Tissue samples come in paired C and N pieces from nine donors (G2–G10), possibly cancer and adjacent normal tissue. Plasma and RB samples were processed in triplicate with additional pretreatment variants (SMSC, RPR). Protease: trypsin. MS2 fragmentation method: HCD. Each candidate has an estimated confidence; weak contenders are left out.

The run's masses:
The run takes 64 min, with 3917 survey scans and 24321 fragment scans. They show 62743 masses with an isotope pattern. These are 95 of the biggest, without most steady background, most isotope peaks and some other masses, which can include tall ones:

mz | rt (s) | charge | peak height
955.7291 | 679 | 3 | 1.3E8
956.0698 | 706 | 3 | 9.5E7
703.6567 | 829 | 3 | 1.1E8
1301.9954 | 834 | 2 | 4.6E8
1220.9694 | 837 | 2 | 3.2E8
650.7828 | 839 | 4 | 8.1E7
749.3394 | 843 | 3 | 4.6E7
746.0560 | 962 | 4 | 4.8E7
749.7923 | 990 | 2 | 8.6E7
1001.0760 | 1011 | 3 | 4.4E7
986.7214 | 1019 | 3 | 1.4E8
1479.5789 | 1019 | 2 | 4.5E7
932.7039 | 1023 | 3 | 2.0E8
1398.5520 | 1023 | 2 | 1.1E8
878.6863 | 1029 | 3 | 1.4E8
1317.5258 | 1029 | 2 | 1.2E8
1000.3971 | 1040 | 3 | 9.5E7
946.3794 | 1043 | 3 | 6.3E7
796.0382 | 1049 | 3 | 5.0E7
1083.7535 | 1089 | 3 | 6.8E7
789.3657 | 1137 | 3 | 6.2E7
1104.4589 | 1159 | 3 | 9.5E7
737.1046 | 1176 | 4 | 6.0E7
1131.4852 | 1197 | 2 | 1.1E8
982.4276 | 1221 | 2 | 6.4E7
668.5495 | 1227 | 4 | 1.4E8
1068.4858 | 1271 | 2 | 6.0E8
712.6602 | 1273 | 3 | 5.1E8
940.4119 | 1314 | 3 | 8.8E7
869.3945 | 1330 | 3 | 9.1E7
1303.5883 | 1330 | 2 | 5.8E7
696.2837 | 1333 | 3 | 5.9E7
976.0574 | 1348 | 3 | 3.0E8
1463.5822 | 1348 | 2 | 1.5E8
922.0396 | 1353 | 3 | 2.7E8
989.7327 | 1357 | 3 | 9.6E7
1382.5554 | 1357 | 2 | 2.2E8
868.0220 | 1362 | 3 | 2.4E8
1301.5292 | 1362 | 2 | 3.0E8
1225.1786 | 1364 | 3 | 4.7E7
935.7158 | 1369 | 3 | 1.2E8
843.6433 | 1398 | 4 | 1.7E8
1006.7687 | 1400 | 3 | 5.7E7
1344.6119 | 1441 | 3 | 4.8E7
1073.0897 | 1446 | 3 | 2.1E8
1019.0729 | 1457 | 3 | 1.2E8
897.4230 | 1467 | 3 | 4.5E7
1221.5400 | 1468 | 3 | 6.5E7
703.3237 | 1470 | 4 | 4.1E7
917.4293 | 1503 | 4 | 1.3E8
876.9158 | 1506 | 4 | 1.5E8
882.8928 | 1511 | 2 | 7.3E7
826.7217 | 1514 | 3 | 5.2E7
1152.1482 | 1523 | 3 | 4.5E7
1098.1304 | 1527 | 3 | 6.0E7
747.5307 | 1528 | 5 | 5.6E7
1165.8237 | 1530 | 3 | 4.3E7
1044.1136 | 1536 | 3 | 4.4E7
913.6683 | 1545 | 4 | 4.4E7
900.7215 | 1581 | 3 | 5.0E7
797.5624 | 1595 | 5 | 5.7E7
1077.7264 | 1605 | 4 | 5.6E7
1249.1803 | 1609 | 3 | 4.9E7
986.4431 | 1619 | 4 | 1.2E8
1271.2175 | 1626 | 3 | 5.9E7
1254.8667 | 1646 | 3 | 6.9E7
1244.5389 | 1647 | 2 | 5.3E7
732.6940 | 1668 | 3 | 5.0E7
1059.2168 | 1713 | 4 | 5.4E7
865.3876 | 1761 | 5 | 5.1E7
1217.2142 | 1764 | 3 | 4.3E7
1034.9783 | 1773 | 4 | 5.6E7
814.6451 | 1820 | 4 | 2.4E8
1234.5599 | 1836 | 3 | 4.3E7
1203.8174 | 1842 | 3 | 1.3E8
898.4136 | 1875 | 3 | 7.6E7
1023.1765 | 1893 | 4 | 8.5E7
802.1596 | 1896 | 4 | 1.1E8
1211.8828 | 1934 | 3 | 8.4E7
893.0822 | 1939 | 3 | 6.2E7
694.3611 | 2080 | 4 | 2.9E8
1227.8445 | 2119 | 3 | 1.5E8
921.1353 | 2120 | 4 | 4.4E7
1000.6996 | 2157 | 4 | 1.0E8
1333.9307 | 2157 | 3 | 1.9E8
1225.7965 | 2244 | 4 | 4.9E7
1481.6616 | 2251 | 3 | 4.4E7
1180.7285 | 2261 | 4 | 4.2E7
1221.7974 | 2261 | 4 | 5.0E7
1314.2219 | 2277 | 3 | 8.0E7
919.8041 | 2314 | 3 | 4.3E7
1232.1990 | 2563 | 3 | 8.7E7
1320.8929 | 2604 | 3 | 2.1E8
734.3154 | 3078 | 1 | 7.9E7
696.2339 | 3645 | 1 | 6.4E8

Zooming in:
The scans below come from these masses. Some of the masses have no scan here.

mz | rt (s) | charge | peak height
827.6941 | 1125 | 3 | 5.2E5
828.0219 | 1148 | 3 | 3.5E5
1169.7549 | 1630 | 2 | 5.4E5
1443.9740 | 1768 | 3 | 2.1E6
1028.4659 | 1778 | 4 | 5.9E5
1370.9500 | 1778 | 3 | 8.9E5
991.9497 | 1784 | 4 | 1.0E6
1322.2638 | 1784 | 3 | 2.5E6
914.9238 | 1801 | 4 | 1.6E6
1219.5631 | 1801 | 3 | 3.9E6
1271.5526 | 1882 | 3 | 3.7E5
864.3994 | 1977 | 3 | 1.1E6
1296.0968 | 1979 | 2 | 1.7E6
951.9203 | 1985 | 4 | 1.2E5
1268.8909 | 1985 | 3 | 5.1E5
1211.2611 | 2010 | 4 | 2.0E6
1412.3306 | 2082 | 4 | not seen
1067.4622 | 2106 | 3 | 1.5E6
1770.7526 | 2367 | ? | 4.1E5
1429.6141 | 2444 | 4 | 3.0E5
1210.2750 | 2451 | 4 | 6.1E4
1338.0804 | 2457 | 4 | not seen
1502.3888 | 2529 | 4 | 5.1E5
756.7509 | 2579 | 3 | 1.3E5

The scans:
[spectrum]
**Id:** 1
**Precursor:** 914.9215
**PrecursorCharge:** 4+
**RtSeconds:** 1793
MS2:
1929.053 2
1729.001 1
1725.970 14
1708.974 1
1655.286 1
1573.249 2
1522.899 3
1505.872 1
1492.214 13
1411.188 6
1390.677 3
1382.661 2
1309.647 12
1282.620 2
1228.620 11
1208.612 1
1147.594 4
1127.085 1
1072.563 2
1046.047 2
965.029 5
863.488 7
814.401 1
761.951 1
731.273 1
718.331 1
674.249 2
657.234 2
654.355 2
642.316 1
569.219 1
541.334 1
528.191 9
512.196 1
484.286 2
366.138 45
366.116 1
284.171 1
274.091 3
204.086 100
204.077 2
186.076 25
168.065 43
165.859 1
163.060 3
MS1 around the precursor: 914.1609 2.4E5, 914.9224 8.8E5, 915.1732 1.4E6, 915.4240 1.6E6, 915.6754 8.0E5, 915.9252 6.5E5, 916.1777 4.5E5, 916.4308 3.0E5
Fragment assignments: 284.171 is y2 +HK | 484.286 is y4 +SI | 541.334 is b6 | 168.065 is HexNAc-2H2O oxonium | 186.076 is HexNAc-H2O oxonium | 204.086 is HexNAc oxonium | 366.138 is HexHexNAc oxonium | 512.196 is HexHexNAcFuc oxonium | 528.191 is Hex2HexNAc oxonium | 761.951 is Y0++ | 863.488 is Y1++ | 965.029 is Y2++ | 1046.047 is Y3++ | 1127.085 is Y4++ | 1522.899 is Y0 | 1725.970 is Y1 | 1929.053 is Y2
Top hit: VVTVAALGTN[Glycan:HexNAc5Hex6Fuc1]ISIHK (0.90)

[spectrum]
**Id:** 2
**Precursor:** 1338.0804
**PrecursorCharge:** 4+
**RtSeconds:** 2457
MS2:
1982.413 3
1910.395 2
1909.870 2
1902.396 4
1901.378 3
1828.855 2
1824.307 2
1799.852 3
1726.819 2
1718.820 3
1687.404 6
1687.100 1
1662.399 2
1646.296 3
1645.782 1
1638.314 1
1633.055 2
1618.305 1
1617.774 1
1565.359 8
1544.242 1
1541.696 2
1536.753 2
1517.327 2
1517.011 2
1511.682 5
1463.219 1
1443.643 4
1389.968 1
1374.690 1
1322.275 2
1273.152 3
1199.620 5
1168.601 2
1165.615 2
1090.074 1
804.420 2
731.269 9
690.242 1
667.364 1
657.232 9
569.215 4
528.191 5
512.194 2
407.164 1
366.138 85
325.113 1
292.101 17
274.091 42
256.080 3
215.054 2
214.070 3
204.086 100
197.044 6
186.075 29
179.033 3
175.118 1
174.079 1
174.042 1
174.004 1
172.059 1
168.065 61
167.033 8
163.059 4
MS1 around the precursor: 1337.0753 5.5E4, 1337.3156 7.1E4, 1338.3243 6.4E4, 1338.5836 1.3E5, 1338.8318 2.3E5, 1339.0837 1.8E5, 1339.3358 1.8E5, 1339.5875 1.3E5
Fragment assignments: 175.118 is y1 +R | 667.364 is y5 | 804.420 is y6 +H | 1165.615 is y9 +TFI | 168.065 is HexNAc-2H2O oxonium | 186.075 is HexNAc-H2O oxonium | 204.086 is HexNAc oxonium | 274.091 is NeuAc-H2O oxonium | 292.101 is NeuAc oxonium | 366.138 is HexHexNAc oxonium | 512.194 is HexHexNAcFuc oxonium | 528.191 is Hex2HexNAc oxonium | 657.232 is HexHexNAcNeuAc oxonium | 1199.620 is Y1++ | 1463.219 is Y4++ | 1544.242 is Y5++
Top hit: LGSFEGLVNLTFIHLQHNR carrying about 3153 Da of N-glycan of unsettled composition, taking the precursor as the M+1 isotope peak (0.90)

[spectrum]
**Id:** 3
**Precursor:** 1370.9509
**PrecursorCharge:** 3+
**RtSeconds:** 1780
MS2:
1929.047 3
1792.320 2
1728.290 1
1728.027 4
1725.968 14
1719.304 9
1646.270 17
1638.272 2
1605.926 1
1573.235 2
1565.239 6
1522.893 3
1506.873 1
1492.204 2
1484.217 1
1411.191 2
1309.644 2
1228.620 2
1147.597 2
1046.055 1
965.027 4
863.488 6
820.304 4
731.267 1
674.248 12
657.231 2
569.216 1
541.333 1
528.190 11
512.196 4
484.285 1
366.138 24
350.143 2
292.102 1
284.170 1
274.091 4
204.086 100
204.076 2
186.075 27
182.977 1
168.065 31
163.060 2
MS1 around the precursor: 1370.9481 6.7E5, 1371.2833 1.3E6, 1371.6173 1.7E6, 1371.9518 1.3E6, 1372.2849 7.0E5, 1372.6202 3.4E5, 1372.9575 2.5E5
Fragment assignments: 284.170 is y2 +HK | 484.285 is y4 +SI | 541.333 is b6 | 168.065 is HexNAc-2H2O oxonium | 186.075 is HexNAc-H2O oxonium | 204.086 is HexNAc oxonium | 274.091 is NeuAc-H2O oxonium | 292.102 is NeuAc oxonium | 366.138 is HexHexNAc oxonium | 512.196 is HexHexNAcFuc oxonium | 528.190 is Hex2HexNAc oxonium | 657.231 is HexHexNAcNeuAc oxonium | 863.488 is Y1++ | 965.027 is Y2++ | 1046.055 is Y3++ | 1522.893 is Y0 | 1725.968 is Y1 | 1929.047 is Y2
Top hit: VVTVAALGTN[Glycan:HexNAc5Hex7Fuc1NeuAc1]ISIHK picked at isotope +1 (0.90)

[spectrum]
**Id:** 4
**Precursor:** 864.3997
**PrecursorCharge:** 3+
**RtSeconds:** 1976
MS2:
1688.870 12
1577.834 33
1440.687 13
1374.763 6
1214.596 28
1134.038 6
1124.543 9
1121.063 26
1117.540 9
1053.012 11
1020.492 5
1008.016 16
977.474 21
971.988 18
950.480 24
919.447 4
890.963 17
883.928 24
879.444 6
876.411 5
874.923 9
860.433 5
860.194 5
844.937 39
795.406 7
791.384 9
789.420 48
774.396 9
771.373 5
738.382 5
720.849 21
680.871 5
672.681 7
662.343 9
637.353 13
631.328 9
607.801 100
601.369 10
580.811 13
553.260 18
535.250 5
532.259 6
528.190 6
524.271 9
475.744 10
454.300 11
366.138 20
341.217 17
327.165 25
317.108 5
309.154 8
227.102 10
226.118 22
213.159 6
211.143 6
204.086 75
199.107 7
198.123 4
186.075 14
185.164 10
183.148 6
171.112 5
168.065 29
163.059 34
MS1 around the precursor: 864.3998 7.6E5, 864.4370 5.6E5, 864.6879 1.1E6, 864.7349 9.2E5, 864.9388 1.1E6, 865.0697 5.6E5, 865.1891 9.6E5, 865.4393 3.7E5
Fragment assignments: 774.396 is y7 | 213.159 is b2 +LV | 341.217 is b3 +Q | 454.300 is b4 +L | 601.369 is b5 +F | 185.164 is a2 | 168.065 is HexNAc-2H2O oxonium | 186.075 is HexNAc-H2O oxonium | 204.086 is HexNAc oxonium | 366.138 is HexHexNAc oxonium | 528.190 is Hex2HexNAc oxonium | 789.420 is Y1++ | 890.963 is Y2++ | 971.988 is Y3++ | 1053.012 is Y4++ | 1134.038 is Y5++ | 1374.763 is Y0 | 1577.834 is Y1
Top hit: LVQLFPN[Glycan:HexNAc2Hex5]DTSLK (0.90)

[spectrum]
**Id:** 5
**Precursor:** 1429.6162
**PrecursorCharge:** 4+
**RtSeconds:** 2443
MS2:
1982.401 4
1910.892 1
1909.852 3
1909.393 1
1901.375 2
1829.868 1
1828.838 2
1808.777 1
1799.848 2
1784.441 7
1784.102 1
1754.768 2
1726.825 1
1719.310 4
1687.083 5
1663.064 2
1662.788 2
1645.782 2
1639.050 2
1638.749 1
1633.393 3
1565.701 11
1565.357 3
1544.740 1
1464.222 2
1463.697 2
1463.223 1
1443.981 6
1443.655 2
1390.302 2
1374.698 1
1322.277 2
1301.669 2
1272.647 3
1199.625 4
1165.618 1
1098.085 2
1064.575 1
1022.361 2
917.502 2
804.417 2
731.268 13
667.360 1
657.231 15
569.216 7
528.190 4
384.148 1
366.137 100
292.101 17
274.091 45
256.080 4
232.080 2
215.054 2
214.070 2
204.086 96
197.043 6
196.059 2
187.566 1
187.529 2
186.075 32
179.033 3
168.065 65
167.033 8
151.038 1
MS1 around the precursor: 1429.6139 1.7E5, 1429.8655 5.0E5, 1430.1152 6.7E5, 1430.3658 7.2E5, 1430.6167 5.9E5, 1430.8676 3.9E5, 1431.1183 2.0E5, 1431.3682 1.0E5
Fragment assignments: 667.360 is y5 | 804.417 is y6 +H | 917.502 is y7 +I | 1064.575 is y8 +F | 1165.618 is y9 +T | 168.065 is HexNAc-2H2O oxonium | 186.075 is HexNAc-H2O oxonium | 204.086 is HexNAc oxonium | 274.091 is NeuAc-H2O oxonium | 292.101 is NeuAc oxonium | 366.137 is HexHexNAc oxonium | 528.190 is Hex2HexNAc oxonium | 657.231 is HexHexNAcNeuAc oxonium | 1098.085 is Y0++ | 1199.625 is Y1++ | 1272.647 is Y1+Fuc++ | 1463.223 is Y4++
Top hit: LGSFEGLVNLTFIHLQHNR plus an N-glycan near 3518 Da; its composition is open, taking the precursor as the M+2 isotope peak (0.90)

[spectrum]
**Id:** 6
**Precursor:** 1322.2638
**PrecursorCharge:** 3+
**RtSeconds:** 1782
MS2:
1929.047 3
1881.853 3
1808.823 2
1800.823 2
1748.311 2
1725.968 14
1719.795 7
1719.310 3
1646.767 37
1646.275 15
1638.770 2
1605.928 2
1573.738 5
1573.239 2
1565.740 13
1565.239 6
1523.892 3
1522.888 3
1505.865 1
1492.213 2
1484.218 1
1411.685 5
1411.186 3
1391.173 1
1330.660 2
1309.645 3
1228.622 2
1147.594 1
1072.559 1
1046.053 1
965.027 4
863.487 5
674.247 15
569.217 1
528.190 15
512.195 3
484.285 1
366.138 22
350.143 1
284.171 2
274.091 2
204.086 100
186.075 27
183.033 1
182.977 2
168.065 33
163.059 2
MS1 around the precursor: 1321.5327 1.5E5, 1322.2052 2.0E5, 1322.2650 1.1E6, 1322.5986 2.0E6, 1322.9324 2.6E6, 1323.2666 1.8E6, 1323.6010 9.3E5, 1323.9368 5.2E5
Fragment assignments: none
Top hit: unknown

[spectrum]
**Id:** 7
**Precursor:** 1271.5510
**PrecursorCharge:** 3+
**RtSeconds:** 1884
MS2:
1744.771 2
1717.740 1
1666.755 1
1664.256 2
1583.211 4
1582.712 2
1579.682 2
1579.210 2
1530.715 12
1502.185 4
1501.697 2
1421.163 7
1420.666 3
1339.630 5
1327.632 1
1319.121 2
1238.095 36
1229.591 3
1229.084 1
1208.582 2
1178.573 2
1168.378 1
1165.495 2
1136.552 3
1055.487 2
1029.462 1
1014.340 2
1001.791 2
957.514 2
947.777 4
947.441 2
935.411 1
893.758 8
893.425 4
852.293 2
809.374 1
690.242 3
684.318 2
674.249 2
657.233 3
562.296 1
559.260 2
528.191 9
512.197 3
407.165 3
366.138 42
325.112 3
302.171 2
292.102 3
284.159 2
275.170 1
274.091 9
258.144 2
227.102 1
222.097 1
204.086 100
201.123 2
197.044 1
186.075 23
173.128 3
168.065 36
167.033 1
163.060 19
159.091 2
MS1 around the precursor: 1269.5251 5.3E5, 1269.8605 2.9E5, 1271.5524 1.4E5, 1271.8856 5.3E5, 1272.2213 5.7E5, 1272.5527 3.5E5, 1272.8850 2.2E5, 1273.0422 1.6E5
Fragment assignments: 275.170 is y2 +QK | 562.296 is y4 +TW | 935.411 is y7 +EED | 1165.495 is y9 +TE | 201.123 is b2 +SI | 302.171 is b3 +T | 258.144 is y2-NH3 | 1582.712 is y13-H2O | 284.159 is b3-H2O | 173.128 is a2 | 168.065 is HexNAc-2H2O oxonium | 186.075 is HexNAc-H2O oxonium | 204.086 is HexNAc oxonium | 366.138 is HexHexNAc oxonium | 528.191 is Hex2HexNAc oxonium | 893.425 is Y2+++ | 947.441 is Y3+++ | 1136.552 is Y0++ | 1238.095 is Y1++ | 1339.630 is Y2++ | 1420.666 is Y3++ | 1501.697 is Y4++ | 159.091 is immonium W | 893.758 is Y2+++ isotope | 947.777 is Y3+++ isotope | 1421.163 is Y3++ isotope
Top hit: SITVTLGAHNITEEEDTWQK plus an N-glycan near 1541 Da; its composition is open (0.90)

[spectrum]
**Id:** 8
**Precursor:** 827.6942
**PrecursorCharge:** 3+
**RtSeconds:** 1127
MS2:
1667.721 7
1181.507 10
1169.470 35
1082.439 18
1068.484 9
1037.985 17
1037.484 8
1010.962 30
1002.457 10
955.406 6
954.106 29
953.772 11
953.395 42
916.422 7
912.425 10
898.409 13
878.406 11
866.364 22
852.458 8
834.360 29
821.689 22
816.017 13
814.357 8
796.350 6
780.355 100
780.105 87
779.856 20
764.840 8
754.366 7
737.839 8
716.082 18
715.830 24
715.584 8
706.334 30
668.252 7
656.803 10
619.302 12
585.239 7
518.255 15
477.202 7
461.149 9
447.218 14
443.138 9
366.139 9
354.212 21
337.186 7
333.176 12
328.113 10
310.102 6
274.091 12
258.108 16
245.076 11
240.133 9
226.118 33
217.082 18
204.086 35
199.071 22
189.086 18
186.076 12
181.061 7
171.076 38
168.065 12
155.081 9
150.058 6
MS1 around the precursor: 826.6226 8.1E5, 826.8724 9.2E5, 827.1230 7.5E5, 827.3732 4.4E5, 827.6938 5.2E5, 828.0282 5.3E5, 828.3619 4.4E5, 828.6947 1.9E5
Fragment assignments: 333.176 is y3 +GEK | 447.218 is y4 +N | 518.255 is y5 +A | 619.302 is y6 +T | 706.334 is y7 +S | 866.364 is y8 +C[Carbamidomethyl] | 953.395 is y9 +S | 477.202 is y9++ | 1082.439 is y10 +E | 1169.470 is y11 +S | 585.239 is y11++ | 1667.721 is y17 | 834.360 is y17++ | 898.409 is y18++ +K | 1010.962 is y20++ +PQ | 1068.484 is y21++ +D | 217.082 is b2 +ES | 461.149 is b4 +ED | 814.357 is b7 +PQK | 656.803 is b13++ | 764.840 is b15++ +SE | 1002.457 is y20-NH3++ | 199.071 is b2-H2O | 328.113 is b3-H2O | 443.138 is b4-H2O | 668.252 is b6-H2O | 796.350 is b7-H2O | 1181.507 is b12-H2O | 189.086 is a2 | 821.689 is p-H2O+++ | 155.081 is int PG | 226.118 is int PQ | 245.076 is int ED | 354.212 is int PQK
Top hit: ESEDPQKPGSSGLSESC[Carbamidomethyl]STANGEK (0.99)

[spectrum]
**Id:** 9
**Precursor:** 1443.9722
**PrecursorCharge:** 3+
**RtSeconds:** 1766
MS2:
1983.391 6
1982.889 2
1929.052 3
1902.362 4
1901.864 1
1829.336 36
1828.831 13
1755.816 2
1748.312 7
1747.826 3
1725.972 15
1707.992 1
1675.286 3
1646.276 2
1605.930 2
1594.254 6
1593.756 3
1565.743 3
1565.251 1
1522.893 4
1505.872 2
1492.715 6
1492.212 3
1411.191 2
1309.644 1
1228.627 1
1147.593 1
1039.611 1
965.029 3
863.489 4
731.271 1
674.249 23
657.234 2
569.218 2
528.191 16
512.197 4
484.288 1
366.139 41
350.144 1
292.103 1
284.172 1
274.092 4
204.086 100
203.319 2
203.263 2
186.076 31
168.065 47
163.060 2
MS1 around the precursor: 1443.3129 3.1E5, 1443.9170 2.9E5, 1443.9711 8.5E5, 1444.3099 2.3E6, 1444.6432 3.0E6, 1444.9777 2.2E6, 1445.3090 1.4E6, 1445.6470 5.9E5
Fragment assignments: none
Top hit: unknown

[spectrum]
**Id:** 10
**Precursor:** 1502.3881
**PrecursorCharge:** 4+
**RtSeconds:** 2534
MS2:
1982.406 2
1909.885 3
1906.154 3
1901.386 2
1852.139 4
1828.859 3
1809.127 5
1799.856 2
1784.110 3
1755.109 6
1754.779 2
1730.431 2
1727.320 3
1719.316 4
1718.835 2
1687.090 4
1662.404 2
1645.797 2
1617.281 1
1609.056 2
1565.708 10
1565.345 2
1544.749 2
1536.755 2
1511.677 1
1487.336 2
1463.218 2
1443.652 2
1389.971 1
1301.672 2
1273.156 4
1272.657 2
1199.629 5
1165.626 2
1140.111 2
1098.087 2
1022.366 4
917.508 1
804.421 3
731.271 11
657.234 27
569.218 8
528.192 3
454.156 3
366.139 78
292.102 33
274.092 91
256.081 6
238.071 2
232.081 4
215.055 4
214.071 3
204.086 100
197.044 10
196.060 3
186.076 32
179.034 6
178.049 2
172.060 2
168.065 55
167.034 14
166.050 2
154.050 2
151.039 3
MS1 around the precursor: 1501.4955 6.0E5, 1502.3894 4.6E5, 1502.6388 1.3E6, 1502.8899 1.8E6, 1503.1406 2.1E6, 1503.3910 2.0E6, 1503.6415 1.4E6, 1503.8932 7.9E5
Fragment assignments: none
Top hit: none found

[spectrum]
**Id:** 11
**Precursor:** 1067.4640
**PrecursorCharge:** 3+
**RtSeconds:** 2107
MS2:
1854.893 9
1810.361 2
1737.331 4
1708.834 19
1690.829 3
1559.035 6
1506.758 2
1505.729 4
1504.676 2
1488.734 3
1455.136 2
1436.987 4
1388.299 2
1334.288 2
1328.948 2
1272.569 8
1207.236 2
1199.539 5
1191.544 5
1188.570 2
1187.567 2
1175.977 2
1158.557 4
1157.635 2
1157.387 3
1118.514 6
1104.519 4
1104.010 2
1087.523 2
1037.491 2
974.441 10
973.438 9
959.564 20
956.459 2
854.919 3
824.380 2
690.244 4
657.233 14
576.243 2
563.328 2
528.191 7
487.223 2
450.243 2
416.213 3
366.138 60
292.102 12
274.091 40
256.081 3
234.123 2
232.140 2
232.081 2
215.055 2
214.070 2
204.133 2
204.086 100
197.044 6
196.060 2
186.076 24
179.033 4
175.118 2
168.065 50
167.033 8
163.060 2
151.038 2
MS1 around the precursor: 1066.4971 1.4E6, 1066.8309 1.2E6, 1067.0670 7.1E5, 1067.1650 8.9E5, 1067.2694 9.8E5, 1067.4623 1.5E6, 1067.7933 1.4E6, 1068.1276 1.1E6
Fragment assignments: 175.118 is y1 +R | 232.140 is y2 +G | 450.243 is y4 +AF | 563.328 is y5 +I | 959.564 is y9 | 168.065 is HexNAc-2H2O oxonium | 186.076 is HexNAc-H2O oxonium | 204.086 is HexNAc oxonium | 274.091 is NeuAc-H2O oxonium | 292.102 is NeuAc oxonium | 366.138 is HexHexNAc oxonium | 528.191 is Hex2HexNAc oxonium | 657.233 is HexHexNAcNeuAc oxonium | 854.919 is Y1++ | 956.459 is Y2++ | 1037.491 is Y3++ | 1118.514 is Y4++ | 1199.539 is Y5++ | 1708.834 is Y1 | 1854.893 is Y1+Fuc
Top hit: EN[Glycan:HexNAc3Hex4Fuc1NeuAc1]TSDPSLVIAFGR (0.90)

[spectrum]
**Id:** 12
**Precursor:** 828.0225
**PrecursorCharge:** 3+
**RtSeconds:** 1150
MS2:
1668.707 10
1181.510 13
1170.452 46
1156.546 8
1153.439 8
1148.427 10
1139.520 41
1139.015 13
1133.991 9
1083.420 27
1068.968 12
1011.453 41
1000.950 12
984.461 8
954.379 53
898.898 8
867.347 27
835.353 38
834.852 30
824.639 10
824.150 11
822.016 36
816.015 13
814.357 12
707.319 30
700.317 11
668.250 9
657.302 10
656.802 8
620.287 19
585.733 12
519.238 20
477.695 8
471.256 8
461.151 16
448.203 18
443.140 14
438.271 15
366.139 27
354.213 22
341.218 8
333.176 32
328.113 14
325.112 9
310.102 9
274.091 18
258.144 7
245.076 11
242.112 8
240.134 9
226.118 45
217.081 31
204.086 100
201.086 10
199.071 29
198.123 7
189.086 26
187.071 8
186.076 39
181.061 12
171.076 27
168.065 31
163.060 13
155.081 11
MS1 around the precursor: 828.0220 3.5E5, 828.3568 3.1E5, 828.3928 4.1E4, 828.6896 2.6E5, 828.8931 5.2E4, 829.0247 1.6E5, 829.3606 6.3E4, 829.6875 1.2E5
Compared with scan 8, the neutral mass is about 0.98 Da heavier. The peaks in common include scan 8's b2, b4, b7, b13++ and y3. Shifted by that mass: scan 8's y4 to 448.203, y5 to 519.238, y6 to 620.287, y7 to 707.319, y8 to 867.347.
Fragment assignments: 333.176 is y3 +GEK | 448.203 is y4 +N[Deamidated] | 519.238 is y5 +A | 620.287 is y6 +T | 707.319 is y7 +S | 867.347 is y8 +C[Carbamidomethyl] | 954.379 is y9 +S | 477.695 is y9++ | 1083.420 is y10 +E | 1170.452 is y11 +S | 585.733 is y11++ | 1668.707 is y17 | 834.852 is y17++ | 898.898 is y18++ +K | 1011.453 is y20++ +PQ | 1068.968 is y21++ +D | 217.081 is b2 +ES | 461.151 is b4 +ED | 814.357 is b7 +PQK | 656.802 is b13++ | 700.317 is b14++ +S | 258.144 is y2-H2O | 1153.439 is y11-NH3 | 199.071 is b2-H2O | 328.113 is b3-H2O | 443.140 is b4-H2O | 668.250 is b6-H2O | 1181.510 is b12-H2O | 189.086 is a2 | 822.016 is p-H2O+++ | 155.081 is int PG | 187.071 is int AN[Deamidated] | 198.123 is int PQ-CO | 226.118 is int PQ | 242.112 is int PGS | 245.076 is int ED | 354.213 is int PQK | 657.302 is b13++ isotope | 835.353 is y17++ isotope
Top hit: ESEDPQKPGSSGLSESC[Carbamidomethyl]STAN[Deamidated]GEK (0.99)

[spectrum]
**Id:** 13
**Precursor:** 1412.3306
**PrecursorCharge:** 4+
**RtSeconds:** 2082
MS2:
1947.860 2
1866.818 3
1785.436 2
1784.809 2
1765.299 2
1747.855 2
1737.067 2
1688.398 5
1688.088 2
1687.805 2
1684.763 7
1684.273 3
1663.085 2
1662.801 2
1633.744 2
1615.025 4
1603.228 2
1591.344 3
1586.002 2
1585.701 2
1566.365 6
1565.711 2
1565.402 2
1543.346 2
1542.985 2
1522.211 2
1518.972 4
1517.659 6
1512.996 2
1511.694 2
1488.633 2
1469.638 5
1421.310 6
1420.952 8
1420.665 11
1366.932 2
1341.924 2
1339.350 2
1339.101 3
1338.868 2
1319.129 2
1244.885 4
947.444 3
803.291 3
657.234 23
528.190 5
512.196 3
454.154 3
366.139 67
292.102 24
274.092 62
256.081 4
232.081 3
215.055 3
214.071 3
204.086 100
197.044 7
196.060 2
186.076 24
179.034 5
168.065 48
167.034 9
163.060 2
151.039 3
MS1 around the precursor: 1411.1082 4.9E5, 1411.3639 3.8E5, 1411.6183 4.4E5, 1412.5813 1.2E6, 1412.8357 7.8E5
Fragment assignments: none
Top hit: unidentified

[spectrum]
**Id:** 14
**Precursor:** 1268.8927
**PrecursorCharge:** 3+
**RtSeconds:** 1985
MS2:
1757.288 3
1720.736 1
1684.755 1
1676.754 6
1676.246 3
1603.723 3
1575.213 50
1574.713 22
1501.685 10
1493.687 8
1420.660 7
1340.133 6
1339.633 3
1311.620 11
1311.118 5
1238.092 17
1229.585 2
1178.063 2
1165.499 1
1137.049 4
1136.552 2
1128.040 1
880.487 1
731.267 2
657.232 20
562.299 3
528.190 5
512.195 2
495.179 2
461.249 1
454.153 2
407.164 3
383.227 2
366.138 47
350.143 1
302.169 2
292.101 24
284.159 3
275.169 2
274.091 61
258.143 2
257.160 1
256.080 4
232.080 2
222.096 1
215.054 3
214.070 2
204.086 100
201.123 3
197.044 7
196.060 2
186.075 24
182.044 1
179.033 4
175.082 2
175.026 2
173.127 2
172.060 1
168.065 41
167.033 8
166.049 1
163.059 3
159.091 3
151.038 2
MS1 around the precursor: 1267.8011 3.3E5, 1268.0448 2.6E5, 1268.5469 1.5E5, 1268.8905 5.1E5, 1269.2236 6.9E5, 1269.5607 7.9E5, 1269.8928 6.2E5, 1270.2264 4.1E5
Fragment assignments: 275.169 is y2 +QK | 461.249 is y3 +W | 562.299 is y4 +T | 1165.499 is y9 | 201.123 is b2 +SI | 302.169 is b3 +T | 880.487 is b9 | 257.160 is y2-H2O | 258.143 is y2-NH3 | 284.159 is b3-H2O | 383.227 is b4-H2O | 173.127 is a2 | 168.065 is HexNAc-2H2O oxonium | 186.075 is HexNAc-H2O oxonium | 204.086 is HexNAc oxonium | 274.091 is NeuAc-H2O oxonium | 292.101 is NeuAc oxonium | 366.138 is HexHexNAc oxonium | 512.195 is HexHexNAcFuc oxonium | 528.190 is Hex2HexNAc oxonium | 657.232 is HexHexNAcNeuAc oxonium | 1136.552 is Y0++ | 1238.092 is Y1++ | 1311.118 is Y1+Fuc++ | 1339.633 is Y2++ | 1420.660 is Y3++ | 1501.685 is Y4++ | 159.091 is immonium W | 1137.049 is Y0++ isotope | 1311.620 is Y1+Fuc++ isotope | 1340.133 is Y2++ isotope
Top hit: SITVTLGAHN[Glycan:HexNAc3Hex3Fuc1NeuAc1]ITEEEDTWQK (0.90)

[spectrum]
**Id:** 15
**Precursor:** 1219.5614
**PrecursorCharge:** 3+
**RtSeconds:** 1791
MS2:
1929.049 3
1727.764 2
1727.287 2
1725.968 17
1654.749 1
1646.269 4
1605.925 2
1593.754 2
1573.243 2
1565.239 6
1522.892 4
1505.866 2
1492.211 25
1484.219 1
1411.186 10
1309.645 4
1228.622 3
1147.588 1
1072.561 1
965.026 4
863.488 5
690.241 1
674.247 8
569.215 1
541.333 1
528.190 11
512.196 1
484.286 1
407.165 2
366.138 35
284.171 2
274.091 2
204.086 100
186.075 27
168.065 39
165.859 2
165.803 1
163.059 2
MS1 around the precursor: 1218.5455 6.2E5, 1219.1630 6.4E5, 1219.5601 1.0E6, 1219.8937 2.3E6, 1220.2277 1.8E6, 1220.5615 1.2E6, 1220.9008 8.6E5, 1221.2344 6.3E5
Fragment assignments: 284.171 is y2 +HK | 484.286 is y4 +SI | 541.333 is b6 | 168.065 is HexNAc-2H2O oxonium | 186.075 is HexNAc-H2O oxonium | 204.086 is HexNAc oxonium | 366.138 is HexHexNAc oxonium | 512.196 is HexHexNAcFuc oxonium | 528.190 is Hex2HexNAc oxonium | 863.488 is Y1++ | 965.026 is Y2++ | 1522.892 is Y0 | 1725.968 is Y1 | 1929.049 is Y2
Top hit: VVTVAALGTN[Glycan:HexNAc5Hex6Fuc1]ISIHK (0.90)

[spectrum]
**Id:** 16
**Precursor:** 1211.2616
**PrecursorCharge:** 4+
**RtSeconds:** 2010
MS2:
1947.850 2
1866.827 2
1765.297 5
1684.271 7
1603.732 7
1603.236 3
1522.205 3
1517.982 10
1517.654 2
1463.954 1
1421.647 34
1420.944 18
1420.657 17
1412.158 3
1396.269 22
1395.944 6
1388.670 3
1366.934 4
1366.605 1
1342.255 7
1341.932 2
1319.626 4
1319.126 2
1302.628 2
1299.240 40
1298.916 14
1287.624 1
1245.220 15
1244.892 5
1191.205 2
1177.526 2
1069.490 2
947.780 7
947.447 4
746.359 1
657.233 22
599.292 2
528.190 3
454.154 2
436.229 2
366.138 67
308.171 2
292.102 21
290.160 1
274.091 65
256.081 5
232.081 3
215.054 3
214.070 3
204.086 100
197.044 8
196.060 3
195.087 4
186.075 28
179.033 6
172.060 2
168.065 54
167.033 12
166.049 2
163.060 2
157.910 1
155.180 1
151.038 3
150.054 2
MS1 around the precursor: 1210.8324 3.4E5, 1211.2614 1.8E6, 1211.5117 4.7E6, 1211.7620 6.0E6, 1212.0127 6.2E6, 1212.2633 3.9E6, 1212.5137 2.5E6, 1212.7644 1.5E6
Fragment assignments: 195.087 is b2 +HG | 308.171 is b3 +I | 436.229 is b4 +Q | 599.292 is b5 +Y | 746.359 is b6 +F | 290.160 is b3-H2O | 168.065 is HexNAc-2H2O oxonium | 186.075 is HexNAc-H2O oxonium | 204.086 is HexNAc oxonium | 274.091 is NeuAc-H2O oxonium | 292.102 is NeuAc oxonium | 366.138 is HexHexNAc oxonium | 528.190 is Hex2HexNAc oxonium | 657.233 is HexHexNAcNeuAc oxonium | 947.447 is Y1+++ | 1319.126 is Y0++ | 1420.657 is Y1++ | 1522.205 is Y2++ | 1603.236 is Y3++ | 1684.271 is Y4++ | 1765.297 is Y5++ | 947.780 is Y1+++ isotope | 1319.626 is Y0++ isotope | 1603.732 is Y3++ isotope
Top hit: HGIQYFNN[Glycan:HexNAc4Hex5NeuAc2]NTQHSSLFM[Oxidation]LNEVK (0.90)

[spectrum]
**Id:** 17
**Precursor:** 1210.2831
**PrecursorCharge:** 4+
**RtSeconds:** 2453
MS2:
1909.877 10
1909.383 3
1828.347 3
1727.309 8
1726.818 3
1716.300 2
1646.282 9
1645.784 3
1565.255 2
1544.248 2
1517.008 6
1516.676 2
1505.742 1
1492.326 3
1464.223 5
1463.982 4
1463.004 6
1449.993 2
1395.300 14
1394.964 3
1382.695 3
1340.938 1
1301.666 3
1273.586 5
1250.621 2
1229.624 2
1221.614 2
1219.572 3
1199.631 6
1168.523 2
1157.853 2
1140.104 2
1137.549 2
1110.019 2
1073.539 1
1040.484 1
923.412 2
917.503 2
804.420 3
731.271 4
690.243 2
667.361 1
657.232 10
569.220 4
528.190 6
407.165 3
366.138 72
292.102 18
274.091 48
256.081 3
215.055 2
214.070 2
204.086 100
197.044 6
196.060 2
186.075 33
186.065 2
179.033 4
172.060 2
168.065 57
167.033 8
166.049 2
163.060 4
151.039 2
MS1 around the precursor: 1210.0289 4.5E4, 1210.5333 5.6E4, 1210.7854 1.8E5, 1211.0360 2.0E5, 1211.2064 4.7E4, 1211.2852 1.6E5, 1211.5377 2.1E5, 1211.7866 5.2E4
Fragment assignments: none
Top hit: no peptide assigned

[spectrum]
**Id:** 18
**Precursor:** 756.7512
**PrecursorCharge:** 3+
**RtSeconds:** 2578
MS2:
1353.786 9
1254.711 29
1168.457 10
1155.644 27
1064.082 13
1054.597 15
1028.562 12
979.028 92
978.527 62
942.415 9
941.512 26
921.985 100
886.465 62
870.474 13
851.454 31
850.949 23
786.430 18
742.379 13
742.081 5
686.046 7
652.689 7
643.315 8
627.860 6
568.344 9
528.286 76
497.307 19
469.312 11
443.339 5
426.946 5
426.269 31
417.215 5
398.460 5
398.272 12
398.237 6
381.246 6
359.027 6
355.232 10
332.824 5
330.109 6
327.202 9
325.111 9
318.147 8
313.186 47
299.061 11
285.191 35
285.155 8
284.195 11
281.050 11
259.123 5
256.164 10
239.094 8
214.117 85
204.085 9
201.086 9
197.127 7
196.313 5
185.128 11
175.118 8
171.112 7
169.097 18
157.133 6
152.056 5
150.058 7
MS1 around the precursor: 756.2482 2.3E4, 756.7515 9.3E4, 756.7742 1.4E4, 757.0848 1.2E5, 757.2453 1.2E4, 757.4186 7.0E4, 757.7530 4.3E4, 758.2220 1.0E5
Fragment assignments: 175.118 is y1 +R | 528.286 is y5 | 643.315 is y6 +D | 742.379 is y7 +V | 870.474 is y8 +K | 941.512 is y9 +A | 1054.597 is y10 +L | 1155.644 is y11 +T | 1254.711 is y12 +V | 627.860 is y12++ | 1353.786 is y13 +V | 786.430 is y15++ +SM | 850.949 is y16++ +E | 886.465 is y17++ +A | 921.985 is y18++ +A | 978.527 is y19++ +L | 214.117 is b3 +AAA | 313.186 is b4 +V | 426.269 is b5 +L | 497.307 is b6 +A | 568.344 is b7 +A | 285.191 is a4 | 398.272 is a5 | 469.312 is a6 | 157.133 is int LA-CO | 169.097 is int PA | 171.112 is int AV | 185.128 is int LA | 201.086 is int AE | 256.164 is int LAA | 284.195 is int AVL | 318.147 is int SMV | 355.232 is int AAVL | 417.215 is int SMVV | 851.454 is y16++ isotope | 979.028 is y19++ isotope
Top hit: AAAVLAAESMVVTLAKVDGPAQR (0.99)

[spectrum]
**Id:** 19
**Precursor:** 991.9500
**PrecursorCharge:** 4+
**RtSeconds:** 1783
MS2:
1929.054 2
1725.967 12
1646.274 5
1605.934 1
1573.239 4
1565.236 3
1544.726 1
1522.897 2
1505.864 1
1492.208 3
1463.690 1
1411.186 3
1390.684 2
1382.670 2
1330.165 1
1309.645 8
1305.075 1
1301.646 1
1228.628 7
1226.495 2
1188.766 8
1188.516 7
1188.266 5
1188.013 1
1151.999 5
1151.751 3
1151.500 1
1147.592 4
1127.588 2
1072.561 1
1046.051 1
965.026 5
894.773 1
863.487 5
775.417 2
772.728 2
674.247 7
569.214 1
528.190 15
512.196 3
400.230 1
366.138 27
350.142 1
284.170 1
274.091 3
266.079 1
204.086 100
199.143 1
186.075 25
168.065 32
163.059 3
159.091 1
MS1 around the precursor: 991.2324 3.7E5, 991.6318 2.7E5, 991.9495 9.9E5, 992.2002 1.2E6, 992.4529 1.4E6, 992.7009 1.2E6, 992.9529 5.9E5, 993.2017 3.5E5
Fragment assignments: none
Top hit: unassigned

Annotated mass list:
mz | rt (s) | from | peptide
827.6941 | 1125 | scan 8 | ESEDPQKPGSSGLSESC[Carbamidomethyl]STANGEK
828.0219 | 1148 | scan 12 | ESEDPQKPGSSGLSESC[Carbamidomethyl]STAN[Deamidated]GEK
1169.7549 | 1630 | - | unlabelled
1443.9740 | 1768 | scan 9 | unlabelled
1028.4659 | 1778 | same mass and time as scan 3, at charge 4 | VVTVAALGTN[Glycan:HexNAc5Hex7Fuc1NeuAc1]ISIHK picked at isotope +1
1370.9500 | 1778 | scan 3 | VVTVAALGTN[Glycan:HexNAc5Hex7Fuc1NeuAc1]ISIHK picked at isotope +1
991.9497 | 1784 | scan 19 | unlabelled
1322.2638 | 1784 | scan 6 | unlabelled
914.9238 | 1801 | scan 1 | VVTVAALGTN[Glycan:HexNAc5Hex6Fuc1]ISIHK
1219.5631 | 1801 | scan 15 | VVTVAALGTN[Glycan:HexNAc5Hex6Fuc1]ISIHK
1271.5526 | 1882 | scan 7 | SITVTLGAHNITEEEDTWQK with an N-glycan of about 1541 Da, composition not settled
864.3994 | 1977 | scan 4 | LVQLFPN[Glycan:HexNAc2Hex5]DTSLK
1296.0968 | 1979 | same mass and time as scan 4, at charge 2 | LVQLFPN[Glycan:HexNAc2Hex5]DTSLK
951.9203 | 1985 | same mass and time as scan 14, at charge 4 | SITVTLGAHN[Glycan:HexNAc3Hex3Fuc1NeuAc1]ITEEEDTWQK
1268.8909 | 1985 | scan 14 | SITVTLGAHN[Glycan:HexNAc3Hex3Fuc1NeuAc1]ITEEEDTWQK
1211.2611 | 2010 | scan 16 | HGIQYFNN[Glycan:HexNAc4Hex5NeuAc2]NTQHSSLFM[Oxidation]LNEVK
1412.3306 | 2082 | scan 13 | unlabelled
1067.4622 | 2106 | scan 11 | EN[Glycan:HexNAc3Hex4Fuc1NeuAc1]TSDPSLVIAFGR
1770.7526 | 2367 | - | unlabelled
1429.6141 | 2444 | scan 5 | LGSFEGLVNLTFIHLQHNR plus an N-glycan near 3518 Da; its composition is open, taking the precursor as the M+2 isotope peak
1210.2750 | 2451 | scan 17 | unlabelled
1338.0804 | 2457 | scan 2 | LGSFEGLVNLTFIHLQHNR carrying about 3153 Da of N-glycan of unsettled composition, taking the precursor as the M+1 isotope peak
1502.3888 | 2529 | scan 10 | unlabelled
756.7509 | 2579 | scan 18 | AAAVLAAESMVVTLAKVDGPAQR